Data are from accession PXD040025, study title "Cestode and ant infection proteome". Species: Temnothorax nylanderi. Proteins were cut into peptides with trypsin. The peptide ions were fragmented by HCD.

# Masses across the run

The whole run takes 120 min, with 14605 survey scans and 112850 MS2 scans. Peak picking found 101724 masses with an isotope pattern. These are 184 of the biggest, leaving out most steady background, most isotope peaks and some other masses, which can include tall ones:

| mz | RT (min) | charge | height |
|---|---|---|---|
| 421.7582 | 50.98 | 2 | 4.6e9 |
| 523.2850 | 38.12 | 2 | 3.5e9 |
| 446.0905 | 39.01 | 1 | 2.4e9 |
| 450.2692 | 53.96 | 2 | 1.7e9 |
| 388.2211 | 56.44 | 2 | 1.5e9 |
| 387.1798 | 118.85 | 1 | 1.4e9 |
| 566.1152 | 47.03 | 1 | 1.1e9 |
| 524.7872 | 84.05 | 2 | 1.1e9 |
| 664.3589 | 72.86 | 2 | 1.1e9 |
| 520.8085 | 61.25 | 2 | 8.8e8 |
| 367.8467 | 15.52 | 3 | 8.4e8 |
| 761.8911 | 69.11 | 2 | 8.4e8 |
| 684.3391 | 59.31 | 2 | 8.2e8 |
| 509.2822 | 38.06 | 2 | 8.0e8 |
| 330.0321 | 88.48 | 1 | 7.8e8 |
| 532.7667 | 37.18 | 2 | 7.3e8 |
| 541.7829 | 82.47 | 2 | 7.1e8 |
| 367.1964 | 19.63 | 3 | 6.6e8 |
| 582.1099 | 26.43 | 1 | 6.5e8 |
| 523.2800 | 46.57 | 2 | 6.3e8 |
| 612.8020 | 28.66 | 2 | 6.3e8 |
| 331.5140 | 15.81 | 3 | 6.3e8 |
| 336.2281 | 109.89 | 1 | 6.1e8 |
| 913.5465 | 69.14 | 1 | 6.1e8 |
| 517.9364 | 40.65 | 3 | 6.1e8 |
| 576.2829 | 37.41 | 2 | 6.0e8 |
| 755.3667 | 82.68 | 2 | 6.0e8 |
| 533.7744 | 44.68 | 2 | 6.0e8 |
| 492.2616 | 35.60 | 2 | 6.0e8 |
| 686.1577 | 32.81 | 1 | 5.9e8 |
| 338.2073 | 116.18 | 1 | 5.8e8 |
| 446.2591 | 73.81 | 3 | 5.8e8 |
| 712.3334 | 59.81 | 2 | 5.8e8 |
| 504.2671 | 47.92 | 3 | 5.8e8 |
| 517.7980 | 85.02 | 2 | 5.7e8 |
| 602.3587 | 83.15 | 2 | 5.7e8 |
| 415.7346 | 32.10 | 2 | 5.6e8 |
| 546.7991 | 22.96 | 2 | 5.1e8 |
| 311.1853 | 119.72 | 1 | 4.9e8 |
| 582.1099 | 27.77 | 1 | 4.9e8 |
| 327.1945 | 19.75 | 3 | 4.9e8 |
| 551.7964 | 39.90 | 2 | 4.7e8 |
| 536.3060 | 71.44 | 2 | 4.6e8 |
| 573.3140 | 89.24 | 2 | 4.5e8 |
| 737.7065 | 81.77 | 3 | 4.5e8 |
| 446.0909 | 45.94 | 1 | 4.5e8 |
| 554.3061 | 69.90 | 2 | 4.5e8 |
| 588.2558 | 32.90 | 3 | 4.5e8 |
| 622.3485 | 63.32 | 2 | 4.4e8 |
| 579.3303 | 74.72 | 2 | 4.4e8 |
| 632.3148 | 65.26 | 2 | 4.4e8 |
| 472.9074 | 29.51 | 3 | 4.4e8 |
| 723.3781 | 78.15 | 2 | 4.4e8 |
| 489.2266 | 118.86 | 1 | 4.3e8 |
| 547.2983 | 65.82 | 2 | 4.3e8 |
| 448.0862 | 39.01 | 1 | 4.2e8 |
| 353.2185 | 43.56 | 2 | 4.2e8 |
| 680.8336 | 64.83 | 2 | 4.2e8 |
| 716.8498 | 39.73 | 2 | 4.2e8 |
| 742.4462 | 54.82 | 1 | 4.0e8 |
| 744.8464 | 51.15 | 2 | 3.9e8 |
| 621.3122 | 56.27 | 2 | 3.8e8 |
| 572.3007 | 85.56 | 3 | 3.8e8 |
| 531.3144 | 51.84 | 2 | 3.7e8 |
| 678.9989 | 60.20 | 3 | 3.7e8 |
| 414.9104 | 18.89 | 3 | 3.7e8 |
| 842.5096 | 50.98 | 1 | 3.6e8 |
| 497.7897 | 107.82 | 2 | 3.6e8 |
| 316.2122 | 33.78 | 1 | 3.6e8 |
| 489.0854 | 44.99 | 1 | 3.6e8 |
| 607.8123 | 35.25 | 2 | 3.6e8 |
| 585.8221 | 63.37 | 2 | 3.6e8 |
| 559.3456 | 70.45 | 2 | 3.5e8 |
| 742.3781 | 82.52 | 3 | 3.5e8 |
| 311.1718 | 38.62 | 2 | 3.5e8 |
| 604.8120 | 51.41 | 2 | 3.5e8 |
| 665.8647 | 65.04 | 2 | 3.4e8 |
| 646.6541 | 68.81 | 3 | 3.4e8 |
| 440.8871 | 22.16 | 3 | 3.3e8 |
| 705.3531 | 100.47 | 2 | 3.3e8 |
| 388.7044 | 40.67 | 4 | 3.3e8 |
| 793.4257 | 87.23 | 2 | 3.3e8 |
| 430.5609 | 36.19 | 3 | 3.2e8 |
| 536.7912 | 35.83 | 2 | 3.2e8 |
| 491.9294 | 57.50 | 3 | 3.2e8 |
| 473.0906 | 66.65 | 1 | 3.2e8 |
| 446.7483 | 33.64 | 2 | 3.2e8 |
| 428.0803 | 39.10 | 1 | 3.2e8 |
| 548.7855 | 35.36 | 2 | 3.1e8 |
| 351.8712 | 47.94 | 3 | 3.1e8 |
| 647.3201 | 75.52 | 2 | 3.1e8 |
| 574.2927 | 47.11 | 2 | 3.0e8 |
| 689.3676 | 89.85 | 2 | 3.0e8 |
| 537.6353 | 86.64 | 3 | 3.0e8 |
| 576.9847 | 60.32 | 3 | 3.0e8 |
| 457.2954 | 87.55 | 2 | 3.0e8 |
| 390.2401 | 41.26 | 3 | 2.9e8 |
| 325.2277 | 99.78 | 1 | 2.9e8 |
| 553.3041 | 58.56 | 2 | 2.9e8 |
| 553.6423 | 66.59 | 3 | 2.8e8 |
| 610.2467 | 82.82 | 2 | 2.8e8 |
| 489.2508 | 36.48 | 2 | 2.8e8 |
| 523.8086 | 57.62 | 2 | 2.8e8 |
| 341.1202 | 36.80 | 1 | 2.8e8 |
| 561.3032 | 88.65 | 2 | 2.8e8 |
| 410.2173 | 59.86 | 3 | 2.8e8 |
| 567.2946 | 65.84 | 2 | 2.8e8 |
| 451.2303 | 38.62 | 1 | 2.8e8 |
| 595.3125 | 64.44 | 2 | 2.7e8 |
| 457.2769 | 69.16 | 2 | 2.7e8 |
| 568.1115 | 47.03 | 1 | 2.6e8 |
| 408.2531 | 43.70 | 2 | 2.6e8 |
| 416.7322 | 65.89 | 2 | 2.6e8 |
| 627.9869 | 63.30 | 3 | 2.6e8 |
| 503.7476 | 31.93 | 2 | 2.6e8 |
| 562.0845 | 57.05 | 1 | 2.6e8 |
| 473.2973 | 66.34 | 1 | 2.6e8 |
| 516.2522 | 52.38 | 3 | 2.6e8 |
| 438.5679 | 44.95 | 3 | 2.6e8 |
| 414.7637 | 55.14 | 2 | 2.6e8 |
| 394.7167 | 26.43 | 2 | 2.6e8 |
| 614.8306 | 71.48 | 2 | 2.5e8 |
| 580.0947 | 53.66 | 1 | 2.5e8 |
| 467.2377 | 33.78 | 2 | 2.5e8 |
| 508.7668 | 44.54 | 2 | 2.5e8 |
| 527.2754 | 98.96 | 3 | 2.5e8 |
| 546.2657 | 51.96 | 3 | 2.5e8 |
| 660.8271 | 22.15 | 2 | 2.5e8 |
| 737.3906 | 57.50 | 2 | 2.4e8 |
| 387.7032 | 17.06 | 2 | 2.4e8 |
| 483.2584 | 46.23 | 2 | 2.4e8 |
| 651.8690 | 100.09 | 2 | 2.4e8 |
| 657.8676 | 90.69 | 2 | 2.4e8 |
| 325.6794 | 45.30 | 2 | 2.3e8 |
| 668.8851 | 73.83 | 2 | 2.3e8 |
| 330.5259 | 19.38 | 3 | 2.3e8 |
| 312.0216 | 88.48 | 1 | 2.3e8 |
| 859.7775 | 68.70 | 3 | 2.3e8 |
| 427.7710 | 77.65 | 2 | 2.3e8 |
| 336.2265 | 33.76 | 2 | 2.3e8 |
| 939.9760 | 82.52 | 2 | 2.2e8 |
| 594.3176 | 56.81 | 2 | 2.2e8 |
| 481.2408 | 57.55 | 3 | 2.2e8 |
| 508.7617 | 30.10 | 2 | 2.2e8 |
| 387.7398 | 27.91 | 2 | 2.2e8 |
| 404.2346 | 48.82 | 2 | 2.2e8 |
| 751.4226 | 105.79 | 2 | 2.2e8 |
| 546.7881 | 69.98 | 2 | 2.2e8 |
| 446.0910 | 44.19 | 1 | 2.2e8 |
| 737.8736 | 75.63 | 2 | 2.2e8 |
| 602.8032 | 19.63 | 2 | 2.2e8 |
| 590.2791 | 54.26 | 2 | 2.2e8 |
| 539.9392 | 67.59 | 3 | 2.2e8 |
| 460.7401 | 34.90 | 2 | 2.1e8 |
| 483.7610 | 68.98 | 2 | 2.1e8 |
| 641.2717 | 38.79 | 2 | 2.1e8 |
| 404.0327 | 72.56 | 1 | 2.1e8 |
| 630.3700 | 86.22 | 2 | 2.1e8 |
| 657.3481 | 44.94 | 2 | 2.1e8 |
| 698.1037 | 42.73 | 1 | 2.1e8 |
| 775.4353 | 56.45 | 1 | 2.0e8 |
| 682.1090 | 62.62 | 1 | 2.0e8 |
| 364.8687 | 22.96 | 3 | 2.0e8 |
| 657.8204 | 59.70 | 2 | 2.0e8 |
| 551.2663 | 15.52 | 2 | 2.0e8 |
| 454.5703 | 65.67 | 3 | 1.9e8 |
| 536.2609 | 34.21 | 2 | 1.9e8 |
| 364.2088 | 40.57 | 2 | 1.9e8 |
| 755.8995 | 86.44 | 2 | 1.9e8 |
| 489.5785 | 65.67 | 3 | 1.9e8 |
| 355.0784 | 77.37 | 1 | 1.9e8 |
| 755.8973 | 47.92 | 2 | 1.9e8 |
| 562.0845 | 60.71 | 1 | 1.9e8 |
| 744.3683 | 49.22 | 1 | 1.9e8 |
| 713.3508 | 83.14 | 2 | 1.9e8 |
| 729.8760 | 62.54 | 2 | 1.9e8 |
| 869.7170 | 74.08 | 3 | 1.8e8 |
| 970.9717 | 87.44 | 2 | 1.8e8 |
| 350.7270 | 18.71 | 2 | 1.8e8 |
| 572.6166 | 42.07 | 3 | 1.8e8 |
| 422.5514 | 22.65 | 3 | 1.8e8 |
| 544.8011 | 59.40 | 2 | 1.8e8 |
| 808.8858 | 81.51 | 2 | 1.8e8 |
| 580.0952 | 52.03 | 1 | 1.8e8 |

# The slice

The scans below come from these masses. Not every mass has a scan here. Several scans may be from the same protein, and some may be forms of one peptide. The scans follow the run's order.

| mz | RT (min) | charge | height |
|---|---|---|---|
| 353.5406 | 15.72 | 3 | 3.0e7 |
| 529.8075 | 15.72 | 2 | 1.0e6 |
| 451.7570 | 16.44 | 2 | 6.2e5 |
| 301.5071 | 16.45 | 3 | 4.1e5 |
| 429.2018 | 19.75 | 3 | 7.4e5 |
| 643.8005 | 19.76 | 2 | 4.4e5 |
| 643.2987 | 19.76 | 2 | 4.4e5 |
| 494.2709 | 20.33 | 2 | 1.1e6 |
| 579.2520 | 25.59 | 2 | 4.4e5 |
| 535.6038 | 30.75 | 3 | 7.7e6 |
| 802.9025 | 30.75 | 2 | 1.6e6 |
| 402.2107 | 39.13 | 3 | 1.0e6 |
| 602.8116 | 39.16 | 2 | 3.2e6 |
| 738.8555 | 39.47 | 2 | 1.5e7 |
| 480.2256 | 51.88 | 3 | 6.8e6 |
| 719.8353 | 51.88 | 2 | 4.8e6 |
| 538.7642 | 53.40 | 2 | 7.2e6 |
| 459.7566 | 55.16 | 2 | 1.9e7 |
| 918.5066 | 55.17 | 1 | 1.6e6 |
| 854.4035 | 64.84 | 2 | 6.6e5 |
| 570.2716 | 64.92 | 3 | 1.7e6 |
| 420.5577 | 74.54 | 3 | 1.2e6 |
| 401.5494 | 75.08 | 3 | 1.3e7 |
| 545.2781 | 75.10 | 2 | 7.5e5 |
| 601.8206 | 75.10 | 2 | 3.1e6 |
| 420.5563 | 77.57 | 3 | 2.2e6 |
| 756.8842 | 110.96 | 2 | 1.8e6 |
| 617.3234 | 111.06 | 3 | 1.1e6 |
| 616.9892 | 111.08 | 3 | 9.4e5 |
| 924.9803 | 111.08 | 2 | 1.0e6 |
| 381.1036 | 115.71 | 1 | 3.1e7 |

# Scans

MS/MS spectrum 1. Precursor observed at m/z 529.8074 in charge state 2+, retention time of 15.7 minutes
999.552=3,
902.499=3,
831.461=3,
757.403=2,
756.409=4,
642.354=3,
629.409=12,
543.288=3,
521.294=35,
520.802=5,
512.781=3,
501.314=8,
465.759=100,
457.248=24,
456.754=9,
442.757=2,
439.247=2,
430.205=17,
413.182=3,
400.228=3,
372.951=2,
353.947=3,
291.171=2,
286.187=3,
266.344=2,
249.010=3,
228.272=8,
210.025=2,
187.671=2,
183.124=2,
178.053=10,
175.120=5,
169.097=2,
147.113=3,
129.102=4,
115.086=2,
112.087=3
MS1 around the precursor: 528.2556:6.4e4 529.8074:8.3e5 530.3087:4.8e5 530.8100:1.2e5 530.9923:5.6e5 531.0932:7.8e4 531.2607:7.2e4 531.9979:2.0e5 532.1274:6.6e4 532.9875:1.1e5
Call: RASDLVNRK - firm, 98%
Peaks accounted for: imm. R-NH3 (112.087); y1-H2O (129.102); y1 (147.113); y2-NH3 (286.187); y3-NH3 (400.228); b4-NH3 (413.182); b4 (430.205); y8-H2O 2+ (442.757); b8 2+ (456.754); p-H2O 2+ (520.802); p-NH3 2+ (521.294); b5 (543.288); y5 (629.409); b6 (642.354); b7 (756.409); y7 (831.461); y8 (902.499)

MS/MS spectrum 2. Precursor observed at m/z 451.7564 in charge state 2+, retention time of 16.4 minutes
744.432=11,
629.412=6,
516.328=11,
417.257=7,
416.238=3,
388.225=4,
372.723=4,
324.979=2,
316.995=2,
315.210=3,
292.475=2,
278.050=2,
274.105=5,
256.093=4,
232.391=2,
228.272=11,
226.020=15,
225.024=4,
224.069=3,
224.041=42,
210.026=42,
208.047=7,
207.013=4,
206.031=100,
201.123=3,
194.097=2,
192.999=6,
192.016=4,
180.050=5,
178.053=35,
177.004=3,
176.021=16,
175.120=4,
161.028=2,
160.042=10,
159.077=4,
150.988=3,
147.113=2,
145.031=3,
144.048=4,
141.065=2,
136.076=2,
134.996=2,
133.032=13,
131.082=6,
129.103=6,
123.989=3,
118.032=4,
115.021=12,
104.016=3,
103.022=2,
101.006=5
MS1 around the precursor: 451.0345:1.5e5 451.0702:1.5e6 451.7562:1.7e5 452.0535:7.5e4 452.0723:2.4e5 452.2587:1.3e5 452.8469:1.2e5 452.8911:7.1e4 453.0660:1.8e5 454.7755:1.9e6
Compared with scan 1, this peptide measures about 156.10 Da lighter. Shared peaks include scan 1's y1 and y5. Moved by the same mass: scan 1's b4 to 274.105 (b3 here).
Call: ASDLVNRK - good, 90%
Peaks accounted for: y1-H2O (129.103); a2 (131.082); b2-H2O (141.065); y1 (147.113); b2 (159.077); b3-H2O (256.093); b3 (274.105); y5 2+ (315.210); y6 2+ (372.723); y7 2+ (416.238); y3 (417.257); y4 (516.328); y5 (629.412); y6 (744.432)

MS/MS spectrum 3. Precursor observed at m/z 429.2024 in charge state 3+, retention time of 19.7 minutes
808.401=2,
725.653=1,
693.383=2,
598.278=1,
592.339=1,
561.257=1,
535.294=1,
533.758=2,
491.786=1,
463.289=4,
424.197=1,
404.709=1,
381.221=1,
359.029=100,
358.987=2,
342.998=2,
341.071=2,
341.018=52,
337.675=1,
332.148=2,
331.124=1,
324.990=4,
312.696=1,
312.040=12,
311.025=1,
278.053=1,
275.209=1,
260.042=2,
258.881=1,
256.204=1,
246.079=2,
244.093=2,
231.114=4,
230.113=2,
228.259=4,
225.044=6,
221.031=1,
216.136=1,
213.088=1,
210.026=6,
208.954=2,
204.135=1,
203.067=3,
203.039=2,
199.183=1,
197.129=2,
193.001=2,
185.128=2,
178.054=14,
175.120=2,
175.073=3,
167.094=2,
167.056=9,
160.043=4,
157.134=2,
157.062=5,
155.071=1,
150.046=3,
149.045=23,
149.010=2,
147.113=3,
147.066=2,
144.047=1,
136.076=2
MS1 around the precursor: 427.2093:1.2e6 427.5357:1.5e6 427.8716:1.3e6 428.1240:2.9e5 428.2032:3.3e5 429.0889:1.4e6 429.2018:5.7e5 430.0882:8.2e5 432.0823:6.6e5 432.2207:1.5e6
Call: SDQFDTETSKK - good, 90%
Peaks accounted for: y1 (147.113); a2 (175.073); b2 (203.067); y2 (275.209); b3 (331.124); y7 2+ (404.709); y4 (463.289); y9-NH3 2+ (533.758); y5 (592.339); y6 (693.383); y7 (808.401)

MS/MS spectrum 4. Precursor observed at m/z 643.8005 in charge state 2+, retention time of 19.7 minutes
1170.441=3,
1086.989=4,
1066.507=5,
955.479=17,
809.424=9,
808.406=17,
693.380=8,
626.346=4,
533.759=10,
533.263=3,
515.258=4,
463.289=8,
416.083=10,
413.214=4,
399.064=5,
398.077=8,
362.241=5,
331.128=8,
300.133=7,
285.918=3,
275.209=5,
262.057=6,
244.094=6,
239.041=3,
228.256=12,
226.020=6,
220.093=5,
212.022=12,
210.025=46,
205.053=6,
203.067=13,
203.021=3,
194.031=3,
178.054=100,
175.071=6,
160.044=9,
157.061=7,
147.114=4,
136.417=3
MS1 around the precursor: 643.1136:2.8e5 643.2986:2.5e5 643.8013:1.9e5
Call: SDQFDTETSKK picked at isotope +1 - firm, 99%
Peaks accounted for: y1 (147.114); a2 (175.071); b2 (203.067); y2 (275.209); b3 (331.128); y3 (362.241); y4 (463.289); y9-H2O 2+ (533.263); y9-NH3 2+ (533.759); y6 (693.380); y7 (808.406); y8 (955.479); y9-NH3 (1066.507)

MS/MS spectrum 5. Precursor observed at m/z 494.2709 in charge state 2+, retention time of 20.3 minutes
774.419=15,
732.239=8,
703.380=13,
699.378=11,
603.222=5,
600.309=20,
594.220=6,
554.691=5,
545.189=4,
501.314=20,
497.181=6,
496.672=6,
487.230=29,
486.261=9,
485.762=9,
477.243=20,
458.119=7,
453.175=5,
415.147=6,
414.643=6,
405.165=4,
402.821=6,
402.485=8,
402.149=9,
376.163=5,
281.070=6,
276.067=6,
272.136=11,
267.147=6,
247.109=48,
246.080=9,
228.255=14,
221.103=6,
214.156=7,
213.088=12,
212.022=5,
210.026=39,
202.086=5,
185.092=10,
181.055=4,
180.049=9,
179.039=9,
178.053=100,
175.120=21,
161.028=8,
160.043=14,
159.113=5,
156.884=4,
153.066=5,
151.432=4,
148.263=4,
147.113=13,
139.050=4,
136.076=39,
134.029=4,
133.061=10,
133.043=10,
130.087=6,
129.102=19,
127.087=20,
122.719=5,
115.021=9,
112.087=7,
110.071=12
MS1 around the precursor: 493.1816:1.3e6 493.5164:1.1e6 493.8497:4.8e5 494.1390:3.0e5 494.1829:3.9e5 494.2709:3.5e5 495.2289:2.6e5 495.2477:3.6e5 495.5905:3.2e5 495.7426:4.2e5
Call: (+57.02)-RASDLVNR - fair, 80%
Peaks accounted for: imm. R-NH3 (112.087); y1 (175.120); y2-NH3 (272.136); p-NH3 2+ (485.762); p-NH3 2+ M+1 (486.261); b4 (487.230); y4 (501.314); b5 (600.309); b6 (699.378); y6 (703.380); y7 (774.419)

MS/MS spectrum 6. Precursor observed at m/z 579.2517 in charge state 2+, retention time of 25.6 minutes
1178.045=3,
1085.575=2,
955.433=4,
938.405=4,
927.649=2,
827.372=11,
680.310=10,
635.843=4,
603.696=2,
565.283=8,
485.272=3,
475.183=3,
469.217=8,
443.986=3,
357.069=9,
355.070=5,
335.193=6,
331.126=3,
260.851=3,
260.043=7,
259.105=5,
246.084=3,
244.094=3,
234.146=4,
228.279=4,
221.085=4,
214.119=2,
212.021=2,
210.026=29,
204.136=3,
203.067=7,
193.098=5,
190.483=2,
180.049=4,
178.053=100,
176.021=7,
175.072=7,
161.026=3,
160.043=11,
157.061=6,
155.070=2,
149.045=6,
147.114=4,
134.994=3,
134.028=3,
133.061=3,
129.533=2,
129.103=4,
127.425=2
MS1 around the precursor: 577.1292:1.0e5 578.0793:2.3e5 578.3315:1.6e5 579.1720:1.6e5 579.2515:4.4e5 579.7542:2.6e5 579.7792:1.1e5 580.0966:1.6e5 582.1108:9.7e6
Compared with scan 3, the neutral mass is about 128.10 Da lighter. The peaks in common include that scan's b2, b3 and y1. Moved by the same mass: that scan's y4 to 335.193 (y3 here), y6 to 565.283 (y5 here), y7 to 680.310 (y6 here).
Call: SDQFDTETSK - firm, 99%
Peaks accounted for: y1-H2O (129.103); y1 (147.114); a2 (175.072); b2 (203.067); y2 (234.146); b3 (331.126); y3 (335.193); y8-H2O 2+ (469.217); y5 (565.283); y6 (680.310); y7 (827.372); y8-NH3 (938.405); y8 (955.433)

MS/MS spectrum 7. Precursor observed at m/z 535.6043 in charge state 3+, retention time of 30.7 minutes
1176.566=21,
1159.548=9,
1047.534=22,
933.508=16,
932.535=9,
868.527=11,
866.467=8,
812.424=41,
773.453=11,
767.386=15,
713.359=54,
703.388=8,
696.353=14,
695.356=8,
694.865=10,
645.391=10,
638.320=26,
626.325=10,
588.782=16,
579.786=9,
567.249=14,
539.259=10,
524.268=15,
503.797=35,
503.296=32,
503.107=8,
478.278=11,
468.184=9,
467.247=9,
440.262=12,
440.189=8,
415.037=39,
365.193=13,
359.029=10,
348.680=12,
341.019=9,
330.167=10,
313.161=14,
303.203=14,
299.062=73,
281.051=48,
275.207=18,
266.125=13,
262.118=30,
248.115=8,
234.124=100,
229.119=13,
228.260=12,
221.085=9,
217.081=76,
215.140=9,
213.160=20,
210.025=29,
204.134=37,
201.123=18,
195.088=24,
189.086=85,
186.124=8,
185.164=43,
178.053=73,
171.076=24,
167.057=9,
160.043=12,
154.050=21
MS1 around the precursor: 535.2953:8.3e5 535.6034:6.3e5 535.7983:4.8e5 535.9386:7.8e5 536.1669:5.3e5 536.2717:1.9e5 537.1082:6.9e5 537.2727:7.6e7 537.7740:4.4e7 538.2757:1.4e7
Call: SEIVENC(+57.02)QQEIKK - firm, 99%
Peaks accounted for: a2 (189.086); b2 (217.081); y2 (275.207); b3 (330.167); y7 2+ (467.247); y8 2+ (524.268); y9-H2O 2+ (579.786); y9 2+ (588.782); y10 2+ (638.320); y5 (645.391); y11 2+ (694.865); y6 (773.453); y8 (1047.534); y9-NH3 (1159.548); y9 (1176.566)

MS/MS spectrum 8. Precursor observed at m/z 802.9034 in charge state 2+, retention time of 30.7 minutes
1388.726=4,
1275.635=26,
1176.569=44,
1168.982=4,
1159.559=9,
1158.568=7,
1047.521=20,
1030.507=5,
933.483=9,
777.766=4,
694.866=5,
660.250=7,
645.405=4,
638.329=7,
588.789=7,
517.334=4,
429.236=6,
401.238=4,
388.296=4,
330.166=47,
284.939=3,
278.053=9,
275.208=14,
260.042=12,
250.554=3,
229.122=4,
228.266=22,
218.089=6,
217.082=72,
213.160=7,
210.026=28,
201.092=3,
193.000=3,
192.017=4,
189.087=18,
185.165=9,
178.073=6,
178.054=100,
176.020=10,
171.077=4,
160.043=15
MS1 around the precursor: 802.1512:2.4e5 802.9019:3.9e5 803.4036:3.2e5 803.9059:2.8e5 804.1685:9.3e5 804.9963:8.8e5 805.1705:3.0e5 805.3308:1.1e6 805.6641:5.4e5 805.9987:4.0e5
Same neutral mass as scan 7, at another charge and at about the same time. Shared peaks include scan 7's b2, b3, y2, y8, y9, y9 2+, y10 2+ and y11 2+.
Call: SEIVENC(+57.02)QQEIKK - firm, 99%
Peaks accounted for: internal IV-CO (185.165); a2 (189.087); internal IV (213.160); b2 (217.082); y2 (275.208); b3 (330.166); y3 (388.296); a4 (401.238); b4 (429.236); y4 (517.334); y9 2+ (588.789); y10 2+ (638.329); y11 2+ (694.866); y7 (933.483); y8-NH3 (1030.507); y8 (1047.521); y9-H2O (1158.568); y9-NH3 (1159.559); y9 (1176.569); y10 (1275.635); y11 (1388.726)

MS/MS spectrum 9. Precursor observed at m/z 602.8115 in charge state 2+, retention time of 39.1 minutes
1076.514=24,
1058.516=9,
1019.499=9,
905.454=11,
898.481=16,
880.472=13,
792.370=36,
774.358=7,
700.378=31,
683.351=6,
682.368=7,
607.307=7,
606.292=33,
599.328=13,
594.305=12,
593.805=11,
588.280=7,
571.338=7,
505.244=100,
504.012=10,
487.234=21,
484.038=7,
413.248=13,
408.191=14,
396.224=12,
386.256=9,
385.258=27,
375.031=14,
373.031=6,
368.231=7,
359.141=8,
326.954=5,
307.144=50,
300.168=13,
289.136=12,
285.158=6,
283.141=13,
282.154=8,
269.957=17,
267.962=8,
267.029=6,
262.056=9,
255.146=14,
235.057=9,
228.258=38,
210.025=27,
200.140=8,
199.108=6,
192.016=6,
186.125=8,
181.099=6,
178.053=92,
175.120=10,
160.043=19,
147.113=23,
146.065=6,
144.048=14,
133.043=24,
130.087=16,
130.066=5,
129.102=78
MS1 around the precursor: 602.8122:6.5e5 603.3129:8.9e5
Call: KGNIWTPTC(+57.02)K - firm, 99%
Peaks accounted for: y1-H2O (129.102); y1-NH3 (130.087); imm. C(cam) (133.043); y1 (147.113); internal TP-H2O (181.099); b2 (186.125); internal TP (199.108); b3-H2O (282.154); b3-NH3 (283.141); internal GNI (285.158); b3 (300.168); y2 (307.144); internal PTC(+57.02) (359.141); a4 (385.258); b4-NH3 (396.224); y3 (408.191); b4 (413.248); y4-H2O (487.234); y4 (505.244); a5 (571.338); y5-H2O (588.280); p-H2O 2+ (593.805); p-H2O 2+ M+1 (594.305); b5 (599.328); y5 (606.292); b6-H2O (682.368); b6-NH3 (683.351); b6 (700.378); y6-H2O (774.358); y6 (792.370); b8-H2O (880.472); b8 (898.481); y7 (905.454); y8 (1019.499); b9 (1058.516); y9 (1076.514)

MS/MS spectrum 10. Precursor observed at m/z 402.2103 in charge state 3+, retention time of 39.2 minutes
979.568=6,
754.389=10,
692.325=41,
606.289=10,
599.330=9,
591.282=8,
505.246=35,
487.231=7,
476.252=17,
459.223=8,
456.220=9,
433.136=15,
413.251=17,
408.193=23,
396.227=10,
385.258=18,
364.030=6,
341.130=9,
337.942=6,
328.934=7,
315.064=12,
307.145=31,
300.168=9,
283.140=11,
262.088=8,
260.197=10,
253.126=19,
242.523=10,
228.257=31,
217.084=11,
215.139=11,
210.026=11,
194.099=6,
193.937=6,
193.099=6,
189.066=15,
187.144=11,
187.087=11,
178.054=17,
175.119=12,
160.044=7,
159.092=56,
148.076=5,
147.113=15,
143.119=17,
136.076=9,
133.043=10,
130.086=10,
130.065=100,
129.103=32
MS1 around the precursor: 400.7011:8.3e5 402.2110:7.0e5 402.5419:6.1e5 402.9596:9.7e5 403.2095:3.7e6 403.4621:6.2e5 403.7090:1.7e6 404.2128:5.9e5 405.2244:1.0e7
The same neutral mass as scan 9, in a different charge state and at about the same time. Shared peaks include scan 9's b3, b4, b5, y1, y2, y3, y4 and y5.
Call: KGNIWTPTC(+57.02)K - firm, 99%
Peaks accounted for: y1-H2O (129.103); y1-NH3 (130.086); imm. C(cam) (133.043); y1 (147.113); imm. W (159.092); y4 2+ (253.126); b3-NH3 (283.140); b3 (300.168); y2 (307.145); a4 (385.258); b4-NH3 (396.227); y3 (408.193); b4 (413.251); y4-H2O (487.231); y4 (505.246); b5 (599.330); y5 (606.289)

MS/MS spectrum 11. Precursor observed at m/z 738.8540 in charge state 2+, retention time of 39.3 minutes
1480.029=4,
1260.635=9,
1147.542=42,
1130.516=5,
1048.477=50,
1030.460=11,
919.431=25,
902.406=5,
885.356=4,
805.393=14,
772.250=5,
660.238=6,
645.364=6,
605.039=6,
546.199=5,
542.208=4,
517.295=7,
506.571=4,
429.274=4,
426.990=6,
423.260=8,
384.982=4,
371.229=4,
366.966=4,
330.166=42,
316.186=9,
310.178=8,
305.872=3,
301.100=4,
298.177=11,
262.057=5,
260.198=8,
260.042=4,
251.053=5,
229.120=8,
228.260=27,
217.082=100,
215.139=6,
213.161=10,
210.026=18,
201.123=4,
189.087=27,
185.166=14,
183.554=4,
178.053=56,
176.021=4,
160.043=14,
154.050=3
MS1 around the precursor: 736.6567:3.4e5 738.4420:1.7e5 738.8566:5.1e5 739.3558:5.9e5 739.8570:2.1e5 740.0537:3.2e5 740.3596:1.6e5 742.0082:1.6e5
Against scan 7, this peptide measures about 128.10 Da lighter. Recurring here: scan 7's b2 and b3. Shifted by that mass: scan 7's y5 to 517.295 (y4 here), y6 to 645.364 (y5 here), y8 to 919.431 (y7 here), y9 to 1048.477 (y8 here).
Call: SEIVENC(+57.02)QQEIK - firm, 99%
Peaks accounted for: internal IV-CO (185.166); a2 (189.087); internal VE-CO (201.123); internal IV (213.161); b2 (217.082); internal VE (229.120); y2 (260.198); b3 (330.166); y3-H2O (371.229); y4 (517.295); internal C(+57.02)QQE (546.199); y5 (645.364); y6 (805.393); y7-NH3 (902.406); y7 (919.431); y8-H2O (1030.460); y8 (1048.477); y9-NH3 (1130.516); y9 (1147.542); y10 (1260.635)

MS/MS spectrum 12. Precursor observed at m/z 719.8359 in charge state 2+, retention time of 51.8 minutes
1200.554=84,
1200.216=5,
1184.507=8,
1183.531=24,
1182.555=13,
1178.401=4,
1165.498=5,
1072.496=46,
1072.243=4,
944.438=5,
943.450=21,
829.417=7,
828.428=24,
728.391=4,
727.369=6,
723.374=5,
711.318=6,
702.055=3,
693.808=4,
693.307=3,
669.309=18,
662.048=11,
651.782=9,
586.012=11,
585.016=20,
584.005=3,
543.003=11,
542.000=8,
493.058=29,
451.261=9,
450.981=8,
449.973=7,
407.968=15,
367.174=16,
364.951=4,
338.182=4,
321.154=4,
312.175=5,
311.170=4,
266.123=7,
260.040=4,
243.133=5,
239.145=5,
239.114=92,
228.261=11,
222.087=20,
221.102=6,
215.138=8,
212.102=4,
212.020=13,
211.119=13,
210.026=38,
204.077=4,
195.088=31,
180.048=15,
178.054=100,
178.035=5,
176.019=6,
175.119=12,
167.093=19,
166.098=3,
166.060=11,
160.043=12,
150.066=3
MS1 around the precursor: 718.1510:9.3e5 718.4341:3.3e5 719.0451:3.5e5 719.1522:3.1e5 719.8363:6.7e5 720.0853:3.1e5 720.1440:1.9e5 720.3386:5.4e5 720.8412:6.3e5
Call: THQEN(+0.98)TFEIYR - firm, 98%
Peaks accounted for: y1 (175.119); a2 (211.119); internal EI-CO (215.138); b2-H2O (221.102); b2 (239.114); internal EI (243.133); internal HQ (266.123); y2-NH3 (321.154); y2 (338.182); b3 (367.174); y3 (451.261); y10 2+ (669.309); p-NH3 2+ (711.318); y5 (727.369); y6 (828.428); y7 (943.450); y8 (1072.496); y9-H2O (1182.555); y9-NH3 (1183.531); y9 (1200.554)

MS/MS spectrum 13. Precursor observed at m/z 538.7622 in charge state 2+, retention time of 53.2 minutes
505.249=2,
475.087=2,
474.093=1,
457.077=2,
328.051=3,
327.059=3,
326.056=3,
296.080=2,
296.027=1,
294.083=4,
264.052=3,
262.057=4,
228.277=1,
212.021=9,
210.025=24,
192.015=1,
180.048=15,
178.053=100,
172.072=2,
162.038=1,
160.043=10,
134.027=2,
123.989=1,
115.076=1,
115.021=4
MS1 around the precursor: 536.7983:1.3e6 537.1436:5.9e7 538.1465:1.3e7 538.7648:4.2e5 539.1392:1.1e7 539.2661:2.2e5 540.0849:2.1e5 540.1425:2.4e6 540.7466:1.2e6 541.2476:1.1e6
Call: GNIWTPTC(+57.02)K - tentative, 40%
Peaks accounted for: b2 (172.072); y4 (505.249)

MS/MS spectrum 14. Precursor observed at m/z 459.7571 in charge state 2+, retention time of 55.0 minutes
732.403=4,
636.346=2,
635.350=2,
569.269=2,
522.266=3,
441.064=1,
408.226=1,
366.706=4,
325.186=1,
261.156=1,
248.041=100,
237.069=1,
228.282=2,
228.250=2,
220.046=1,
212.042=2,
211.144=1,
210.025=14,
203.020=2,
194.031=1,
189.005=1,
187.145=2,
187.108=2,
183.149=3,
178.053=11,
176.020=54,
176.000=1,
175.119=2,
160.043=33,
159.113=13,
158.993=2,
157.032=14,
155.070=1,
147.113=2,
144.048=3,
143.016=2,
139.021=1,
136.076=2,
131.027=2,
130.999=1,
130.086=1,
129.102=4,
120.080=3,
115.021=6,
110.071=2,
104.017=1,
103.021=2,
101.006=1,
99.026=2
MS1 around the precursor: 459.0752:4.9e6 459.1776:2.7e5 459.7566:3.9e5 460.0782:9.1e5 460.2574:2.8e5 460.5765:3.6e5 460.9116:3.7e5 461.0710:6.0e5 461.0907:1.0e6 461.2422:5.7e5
Call: SVPLNFNK - good, 90%
Peaks accounted for: imm. F (120.080); y1-H2O (129.102); y1-NH3 (130.086); y1 (147.113); a2 (159.113); b2 (187.108); y2 (261.156); y6 2+ (366.706); y3 (408.226); y4 (522.266); y5 (635.350); y6 (732.403)

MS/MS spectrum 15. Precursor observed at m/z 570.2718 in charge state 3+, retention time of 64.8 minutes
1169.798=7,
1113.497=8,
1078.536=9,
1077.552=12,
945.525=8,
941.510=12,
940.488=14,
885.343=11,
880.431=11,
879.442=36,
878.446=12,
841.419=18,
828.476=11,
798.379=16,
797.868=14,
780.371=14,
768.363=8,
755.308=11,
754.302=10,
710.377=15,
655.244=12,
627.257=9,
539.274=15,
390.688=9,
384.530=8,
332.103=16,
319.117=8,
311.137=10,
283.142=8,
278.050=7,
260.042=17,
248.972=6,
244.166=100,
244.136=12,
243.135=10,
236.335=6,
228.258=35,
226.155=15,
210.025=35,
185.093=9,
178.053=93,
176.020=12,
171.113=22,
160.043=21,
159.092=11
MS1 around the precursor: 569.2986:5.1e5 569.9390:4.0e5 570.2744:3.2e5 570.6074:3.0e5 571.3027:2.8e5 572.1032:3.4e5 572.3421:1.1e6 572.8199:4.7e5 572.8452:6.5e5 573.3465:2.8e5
Call: LGNC(+57.02)WHVMTTTYPK picked at isotope +1 - firm, 99%
Peaks accounted for: imm. W (159.092); b2 (171.113); y2-H2O (226.155); y2 (244.166); internal GNC(+57.02) (332.103); y9 2+ (539.274); y6 (710.377); y13 2+ (797.868); y7 (841.419); y8 (940.488); y9 (1077.552)

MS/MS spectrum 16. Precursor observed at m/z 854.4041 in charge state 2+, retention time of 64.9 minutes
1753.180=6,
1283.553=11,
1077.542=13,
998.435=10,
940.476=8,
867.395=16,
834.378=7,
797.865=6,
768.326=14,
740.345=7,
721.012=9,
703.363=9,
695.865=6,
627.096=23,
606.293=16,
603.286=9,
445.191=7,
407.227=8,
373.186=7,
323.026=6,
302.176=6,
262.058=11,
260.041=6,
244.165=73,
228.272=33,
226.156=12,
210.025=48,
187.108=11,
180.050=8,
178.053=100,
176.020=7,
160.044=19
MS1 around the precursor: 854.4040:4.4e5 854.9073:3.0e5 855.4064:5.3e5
Call: LGNC(+57.02)WHVMTTTYPK - firm, 99%
Peaks accounted for: y2-H2O (226.156); y2 (244.165); y3 (407.227); b4 (445.191); b6 (768.326); y13 2+ (797.865); b7 (867.395); y8 (940.476); b8 (998.435); y9 (1077.542); b11-H2O (1283.553)

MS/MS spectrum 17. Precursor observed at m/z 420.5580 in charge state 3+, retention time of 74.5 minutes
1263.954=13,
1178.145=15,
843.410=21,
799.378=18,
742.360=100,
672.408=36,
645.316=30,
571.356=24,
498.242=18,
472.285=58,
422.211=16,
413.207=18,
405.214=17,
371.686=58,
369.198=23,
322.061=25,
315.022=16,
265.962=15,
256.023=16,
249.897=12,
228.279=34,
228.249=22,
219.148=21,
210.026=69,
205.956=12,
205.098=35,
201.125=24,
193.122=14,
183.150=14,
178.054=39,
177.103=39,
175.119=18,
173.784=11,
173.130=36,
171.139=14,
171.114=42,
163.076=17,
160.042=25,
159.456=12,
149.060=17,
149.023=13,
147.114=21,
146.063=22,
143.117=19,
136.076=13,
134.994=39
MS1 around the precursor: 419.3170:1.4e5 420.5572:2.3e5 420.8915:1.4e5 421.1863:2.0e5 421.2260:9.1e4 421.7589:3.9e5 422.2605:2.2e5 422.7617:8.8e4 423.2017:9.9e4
Call: IGFVTPFEH(+57.02)R - fair, 75%
Peaks accounted for: a2 (143.117); b2 (171.114); y1 (175.119); y2 (369.198); y5 2+ (371.686); internal GFVT (405.214); y6-H2O 2+ (413.207); y6 2+ (422.211); y3 (498.242); y4 (645.316); y5 (742.360); y6 (843.410)

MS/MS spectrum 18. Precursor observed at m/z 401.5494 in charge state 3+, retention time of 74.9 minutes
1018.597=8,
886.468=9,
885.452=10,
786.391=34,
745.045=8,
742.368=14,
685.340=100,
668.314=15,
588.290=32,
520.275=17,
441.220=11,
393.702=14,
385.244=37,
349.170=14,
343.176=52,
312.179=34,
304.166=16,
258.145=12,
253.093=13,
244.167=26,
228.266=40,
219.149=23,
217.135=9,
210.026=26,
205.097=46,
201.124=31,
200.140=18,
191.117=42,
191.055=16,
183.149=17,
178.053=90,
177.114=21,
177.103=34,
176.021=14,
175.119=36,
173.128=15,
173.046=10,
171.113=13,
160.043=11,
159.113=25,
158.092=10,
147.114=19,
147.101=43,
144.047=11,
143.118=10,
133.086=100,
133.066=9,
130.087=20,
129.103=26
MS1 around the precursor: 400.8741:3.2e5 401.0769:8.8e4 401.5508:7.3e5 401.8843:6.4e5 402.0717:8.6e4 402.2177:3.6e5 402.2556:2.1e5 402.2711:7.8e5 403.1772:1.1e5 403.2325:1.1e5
Call: IGFVTPFEHR - firm, 99%
Peaks accounted for: a2 (143.118); y1-NH3 (158.092); b2 (171.113); y1 (175.119); internal GFV (304.166); y2 (312.179); y5 2+ (343.176); y6 2+ (393.702); y3 (441.220); y4 (588.290); y5-NH3 (668.314); y5 (685.340); y6 (786.391); y7 (885.452)

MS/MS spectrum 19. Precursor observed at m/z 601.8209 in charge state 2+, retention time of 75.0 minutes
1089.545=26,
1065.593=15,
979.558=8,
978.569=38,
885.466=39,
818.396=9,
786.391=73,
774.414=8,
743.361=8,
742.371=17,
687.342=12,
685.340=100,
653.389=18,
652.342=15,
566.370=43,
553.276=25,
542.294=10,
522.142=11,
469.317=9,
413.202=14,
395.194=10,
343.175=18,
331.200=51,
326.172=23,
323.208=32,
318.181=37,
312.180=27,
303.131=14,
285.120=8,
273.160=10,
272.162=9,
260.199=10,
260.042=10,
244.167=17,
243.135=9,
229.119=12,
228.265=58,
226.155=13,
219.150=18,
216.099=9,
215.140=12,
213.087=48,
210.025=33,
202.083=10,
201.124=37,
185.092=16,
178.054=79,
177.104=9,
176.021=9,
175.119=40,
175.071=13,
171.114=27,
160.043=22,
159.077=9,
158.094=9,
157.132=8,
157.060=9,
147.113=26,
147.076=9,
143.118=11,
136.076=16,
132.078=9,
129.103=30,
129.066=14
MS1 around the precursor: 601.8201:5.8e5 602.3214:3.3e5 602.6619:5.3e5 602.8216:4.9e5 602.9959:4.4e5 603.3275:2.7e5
The same neutral mass as scan 18, in a different charge state and at about the same time. Recurring here: scan 18's b2, y1, y2, y5, y5 2+, y6 and y7.
Call: IGFVTPFEHR - firm, 99%
Peaks accounted for: a2 (143.118); y1-NH3 (158.094); b2 (171.114); y1 (175.119); y2 (312.180); b3 (318.181); y5 2+ (343.175); y5 (685.340); y6 (786.391); y7 (885.466); y9 (1089.545)

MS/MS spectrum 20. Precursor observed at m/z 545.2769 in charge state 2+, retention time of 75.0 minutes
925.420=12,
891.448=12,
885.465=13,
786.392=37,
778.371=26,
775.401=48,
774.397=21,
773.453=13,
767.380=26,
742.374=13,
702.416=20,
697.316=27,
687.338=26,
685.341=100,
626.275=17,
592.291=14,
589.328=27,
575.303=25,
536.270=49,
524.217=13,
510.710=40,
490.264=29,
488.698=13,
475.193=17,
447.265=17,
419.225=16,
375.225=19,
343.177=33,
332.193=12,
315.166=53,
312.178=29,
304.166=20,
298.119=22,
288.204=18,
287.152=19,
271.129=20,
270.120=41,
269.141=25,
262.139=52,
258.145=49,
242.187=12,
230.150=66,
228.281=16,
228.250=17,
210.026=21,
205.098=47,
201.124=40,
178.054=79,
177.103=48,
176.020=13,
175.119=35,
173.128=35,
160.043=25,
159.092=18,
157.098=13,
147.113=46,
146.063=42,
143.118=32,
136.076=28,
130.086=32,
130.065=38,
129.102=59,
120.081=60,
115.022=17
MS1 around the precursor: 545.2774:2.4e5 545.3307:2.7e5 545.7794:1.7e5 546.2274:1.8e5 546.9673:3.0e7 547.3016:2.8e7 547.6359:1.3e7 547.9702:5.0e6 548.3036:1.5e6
Compared with scan 18, the neutral mass is about 113.09 Da lighter. The two peak together, so the shorter may have broken off the longer in the ion source. Shared peaks include scan 18's y1, y2, y5, y5 2+, y6 and y7.
Call: GFVTPFEHR - firm, 98%
Peaks accounted for: imm. F (120.081); y1 (175.119); a2 (177.103); b2 (205.098); b3 (304.166); y2 (312.178); y5 2+ (343.177); p-H2O 2+ (536.270); y5 (685.341); b7 (778.371); y6 (786.392); y7 (885.465)

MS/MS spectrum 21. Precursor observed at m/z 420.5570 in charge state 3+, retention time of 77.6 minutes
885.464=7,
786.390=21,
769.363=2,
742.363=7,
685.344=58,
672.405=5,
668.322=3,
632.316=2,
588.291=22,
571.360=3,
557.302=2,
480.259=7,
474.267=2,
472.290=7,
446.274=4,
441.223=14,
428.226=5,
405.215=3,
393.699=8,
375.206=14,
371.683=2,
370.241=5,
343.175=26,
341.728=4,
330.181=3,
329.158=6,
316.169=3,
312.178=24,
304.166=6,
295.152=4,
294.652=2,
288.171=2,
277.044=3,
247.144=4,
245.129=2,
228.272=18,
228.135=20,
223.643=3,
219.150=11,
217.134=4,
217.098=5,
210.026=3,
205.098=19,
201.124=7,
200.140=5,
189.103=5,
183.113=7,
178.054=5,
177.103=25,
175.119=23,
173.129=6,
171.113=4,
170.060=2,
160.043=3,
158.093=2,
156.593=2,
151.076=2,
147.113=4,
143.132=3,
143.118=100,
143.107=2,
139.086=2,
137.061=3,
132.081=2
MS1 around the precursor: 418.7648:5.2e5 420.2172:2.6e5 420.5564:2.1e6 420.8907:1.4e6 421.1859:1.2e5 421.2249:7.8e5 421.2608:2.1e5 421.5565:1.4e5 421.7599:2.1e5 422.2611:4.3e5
Relative to scan 19, the neutral mass is about 57.02 Da heavier. The peaks in common include that scan's y1, y2, y5, y5 2+, y6 and y7. Shifted by that mass: that scan's b2 to 228.135, b3 to 375.206.
Call: (+57.02)-IGFVTPFEHR - good, 90%
Peaks accounted for: a1 (143.118); y2 2+ (156.593); y1-NH3 (158.093); b1 (171.113); internal VT-CO (173.129); y1 (175.119); internal GF-CO (177.103); internal VT-H2O (183.113); a2 (200.140); internal VT (201.124); internal GF (205.098); internal PF-CO (217.134); internal FV-CO (219.150); b2 (228.135); internal PF (245.129); internal FV (247.144); y4 2+ (294.652); y2-NH3 (295.152); internal GFV (304.166); y2 (312.178); y5 2+ (343.175); b3 (375.206); y6 2+ (393.699); internal GFVT (405.215); y3 (441.223); a4 (446.274); b4 (474.267); y4 (588.291); y5-NH3 (668.322); y5 (685.344); y6-NH3 (769.363); y6 (786.390); y7 (885.464)

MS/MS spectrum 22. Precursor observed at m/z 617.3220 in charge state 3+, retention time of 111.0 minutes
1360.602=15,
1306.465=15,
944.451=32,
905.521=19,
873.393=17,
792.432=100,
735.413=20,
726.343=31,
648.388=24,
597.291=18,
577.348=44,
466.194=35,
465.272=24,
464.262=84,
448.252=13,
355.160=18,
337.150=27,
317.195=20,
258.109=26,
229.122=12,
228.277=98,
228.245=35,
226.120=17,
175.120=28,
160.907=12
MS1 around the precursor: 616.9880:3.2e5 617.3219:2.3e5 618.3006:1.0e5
Call: EPQEIEFALGSAIFAAR picked at isotope +1 - firm, 99%
Peaks accounted for: y1 (175.120); internal PQ (226.120); internal QE (258.109); y3 (317.195); b3-H2O (337.150); b3 (355.160); y4 (464.262); b4-H2O (466.194); y5 (577.348); b5 (597.291); y6 (648.388); b6 (726.343); y7 (735.413); y8 (792.432); b7 (873.393); y9 (905.521); b8 (944.451)

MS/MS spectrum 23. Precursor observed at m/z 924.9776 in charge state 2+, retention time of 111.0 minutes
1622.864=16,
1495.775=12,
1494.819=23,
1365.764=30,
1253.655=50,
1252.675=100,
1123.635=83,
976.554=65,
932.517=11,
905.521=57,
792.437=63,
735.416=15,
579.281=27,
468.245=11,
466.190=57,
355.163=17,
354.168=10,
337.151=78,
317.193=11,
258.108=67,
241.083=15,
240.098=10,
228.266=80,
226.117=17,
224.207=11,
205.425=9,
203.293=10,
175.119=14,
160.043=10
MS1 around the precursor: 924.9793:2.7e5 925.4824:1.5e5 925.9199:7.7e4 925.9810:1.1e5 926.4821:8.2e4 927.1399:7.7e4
Call: EPQEIEFALGSAIFAAR - firm, 99%
Peaks accounted for: y1 (175.119); internal PQ (226.117); internal QE-H2O (240.098); internal QE (258.108); y3 (317.193); b3-H2O (337.151); b3 (355.163); b4-H2O (466.190); internal PQEI (468.245); b5-H2O (579.281); y7 (735.416); y8 (792.437); y9 (905.521); y10 (976.554); y11 (1123.635); y12 (1252.675); y13 (1365.764); y14 (1494.819); y15 (1622.864)

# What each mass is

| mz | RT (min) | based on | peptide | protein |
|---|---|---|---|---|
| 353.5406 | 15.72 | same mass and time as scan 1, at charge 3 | RASDLVNRK | Vitellogenin (A0A4S2JB42) |
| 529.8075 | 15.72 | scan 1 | RASDLVNRK | Vitellogenin (A0A4S2JB42) |
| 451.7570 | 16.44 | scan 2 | ASDLVNRK | Vitellogenin (A0A4S2JB42) |
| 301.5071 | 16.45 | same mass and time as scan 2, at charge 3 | ASDLVNRK | Vitellogenin (A0A4S2JB42) |
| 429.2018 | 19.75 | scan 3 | SDQFDTETSKK | Vitellogenin (A0A4S2JB42) |
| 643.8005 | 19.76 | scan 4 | SDQFDTETSKK picked at isotope +1 | Vitellogenin (A0A4S2JB42) |
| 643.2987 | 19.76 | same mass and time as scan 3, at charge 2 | SDQFDTETSKK | Vitellogenin (A0A4S2JB42) |
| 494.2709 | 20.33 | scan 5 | (+57.02)-RASDLVNR (uncertain) | Vitellogenin (A0A4S2JB42), if the peptide is right |
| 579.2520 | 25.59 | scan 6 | SDQFDTETSK | Vitellogenin (A0A4S2JB42) |
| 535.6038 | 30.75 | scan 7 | SEIVENC(+57.02)QQEIKK | Vitellogenin (A0A4S2JB42) |
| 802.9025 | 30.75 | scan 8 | SEIVENC(+57.02)QQEIKK | Vitellogenin (A0A4S2JB42) |
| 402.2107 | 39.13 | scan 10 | KGNIWTPTC(+57.02)K | Vitellogenin (A0A4S2JB42) |
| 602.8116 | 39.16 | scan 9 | KGNIWTPTC(+57.02)K | Vitellogenin (A0A4S2JB42) |
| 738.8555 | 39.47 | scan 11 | SEIVENC(+57.02)QQEIK | Vitellogenin (A0A4S2JB42) |
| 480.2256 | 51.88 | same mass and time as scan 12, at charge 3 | THQEN(+0.98)TFEIYR | Vitellogenin (A0A4S2JB42) |
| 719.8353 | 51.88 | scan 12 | THQEN(+0.98)TFEIYR | Vitellogenin (A0A4S2JB42) |
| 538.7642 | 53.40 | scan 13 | GNIWTPTC(+57.02)K (only a guess) | Vitellogenin (A0A4S2JB42), if the peptide is right |
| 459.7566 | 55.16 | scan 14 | SVPLNFNK | Vitellogenin (A0A4S2JB42) |
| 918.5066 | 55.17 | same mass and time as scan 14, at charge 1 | SVPLNFNK | Vitellogenin (A0A4S2JB42) |
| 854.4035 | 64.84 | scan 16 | LGNC(+57.02)WHVMTTTYPK | Vitellogenin (A0A4S2JB42) |
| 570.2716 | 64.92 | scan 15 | LGNC(+57.02)WHVMTTTYPK picked at isotope +1 | Vitellogenin (A0A4S2JB42) |
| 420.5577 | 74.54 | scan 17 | IGFVTPFEH(+57.02)R (uncertain) | Vitellogenin (A0A4S2JB42), if the peptide is right |
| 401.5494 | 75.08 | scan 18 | IGFVTPFEHR | Vitellogenin (A0A4S2JB42) |
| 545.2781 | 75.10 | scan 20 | GFVTPFEHR | Vitellogenin (A0A4S2JB42) |
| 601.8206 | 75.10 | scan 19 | IGFVTPFEHR | Vitellogenin (A0A4S2JB42) |
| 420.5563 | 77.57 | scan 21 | (+57.02)-IGFVTPFEHR | Vitellogenin (A0A4S2JB42) |
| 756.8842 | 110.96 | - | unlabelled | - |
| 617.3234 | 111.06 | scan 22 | EPQEIEFALGSAIFAAR picked at isotope +1 | Vitellogenin (A0A4S2JB42) |
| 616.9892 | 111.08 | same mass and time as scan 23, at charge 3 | EPQEIEFALGSAIFAAR | Vitellogenin (A0A4S2JB42) |
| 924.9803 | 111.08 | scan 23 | EPQEIEFALGSAIFAAR | Vitellogenin (A0A4S2JB42) |
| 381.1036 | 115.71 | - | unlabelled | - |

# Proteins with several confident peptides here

- Scans 1, 2, 3, 4, 6, 7, 8, 9, 10, 11, 12, 14, 15, 16, 18, 19, 20, 21, 22 and 23: 13 peptides of Vitellogenin (DBV15_01195, A0A4S2JB42, Temnothorax longispinosus). These scans cover residues 3885-3894, 3974-4001, 4144-4151, 4191-4221, 4332-4345 and 4411-4421 of its 4541 residues. Scans 5, 13 and 17 may belong here too.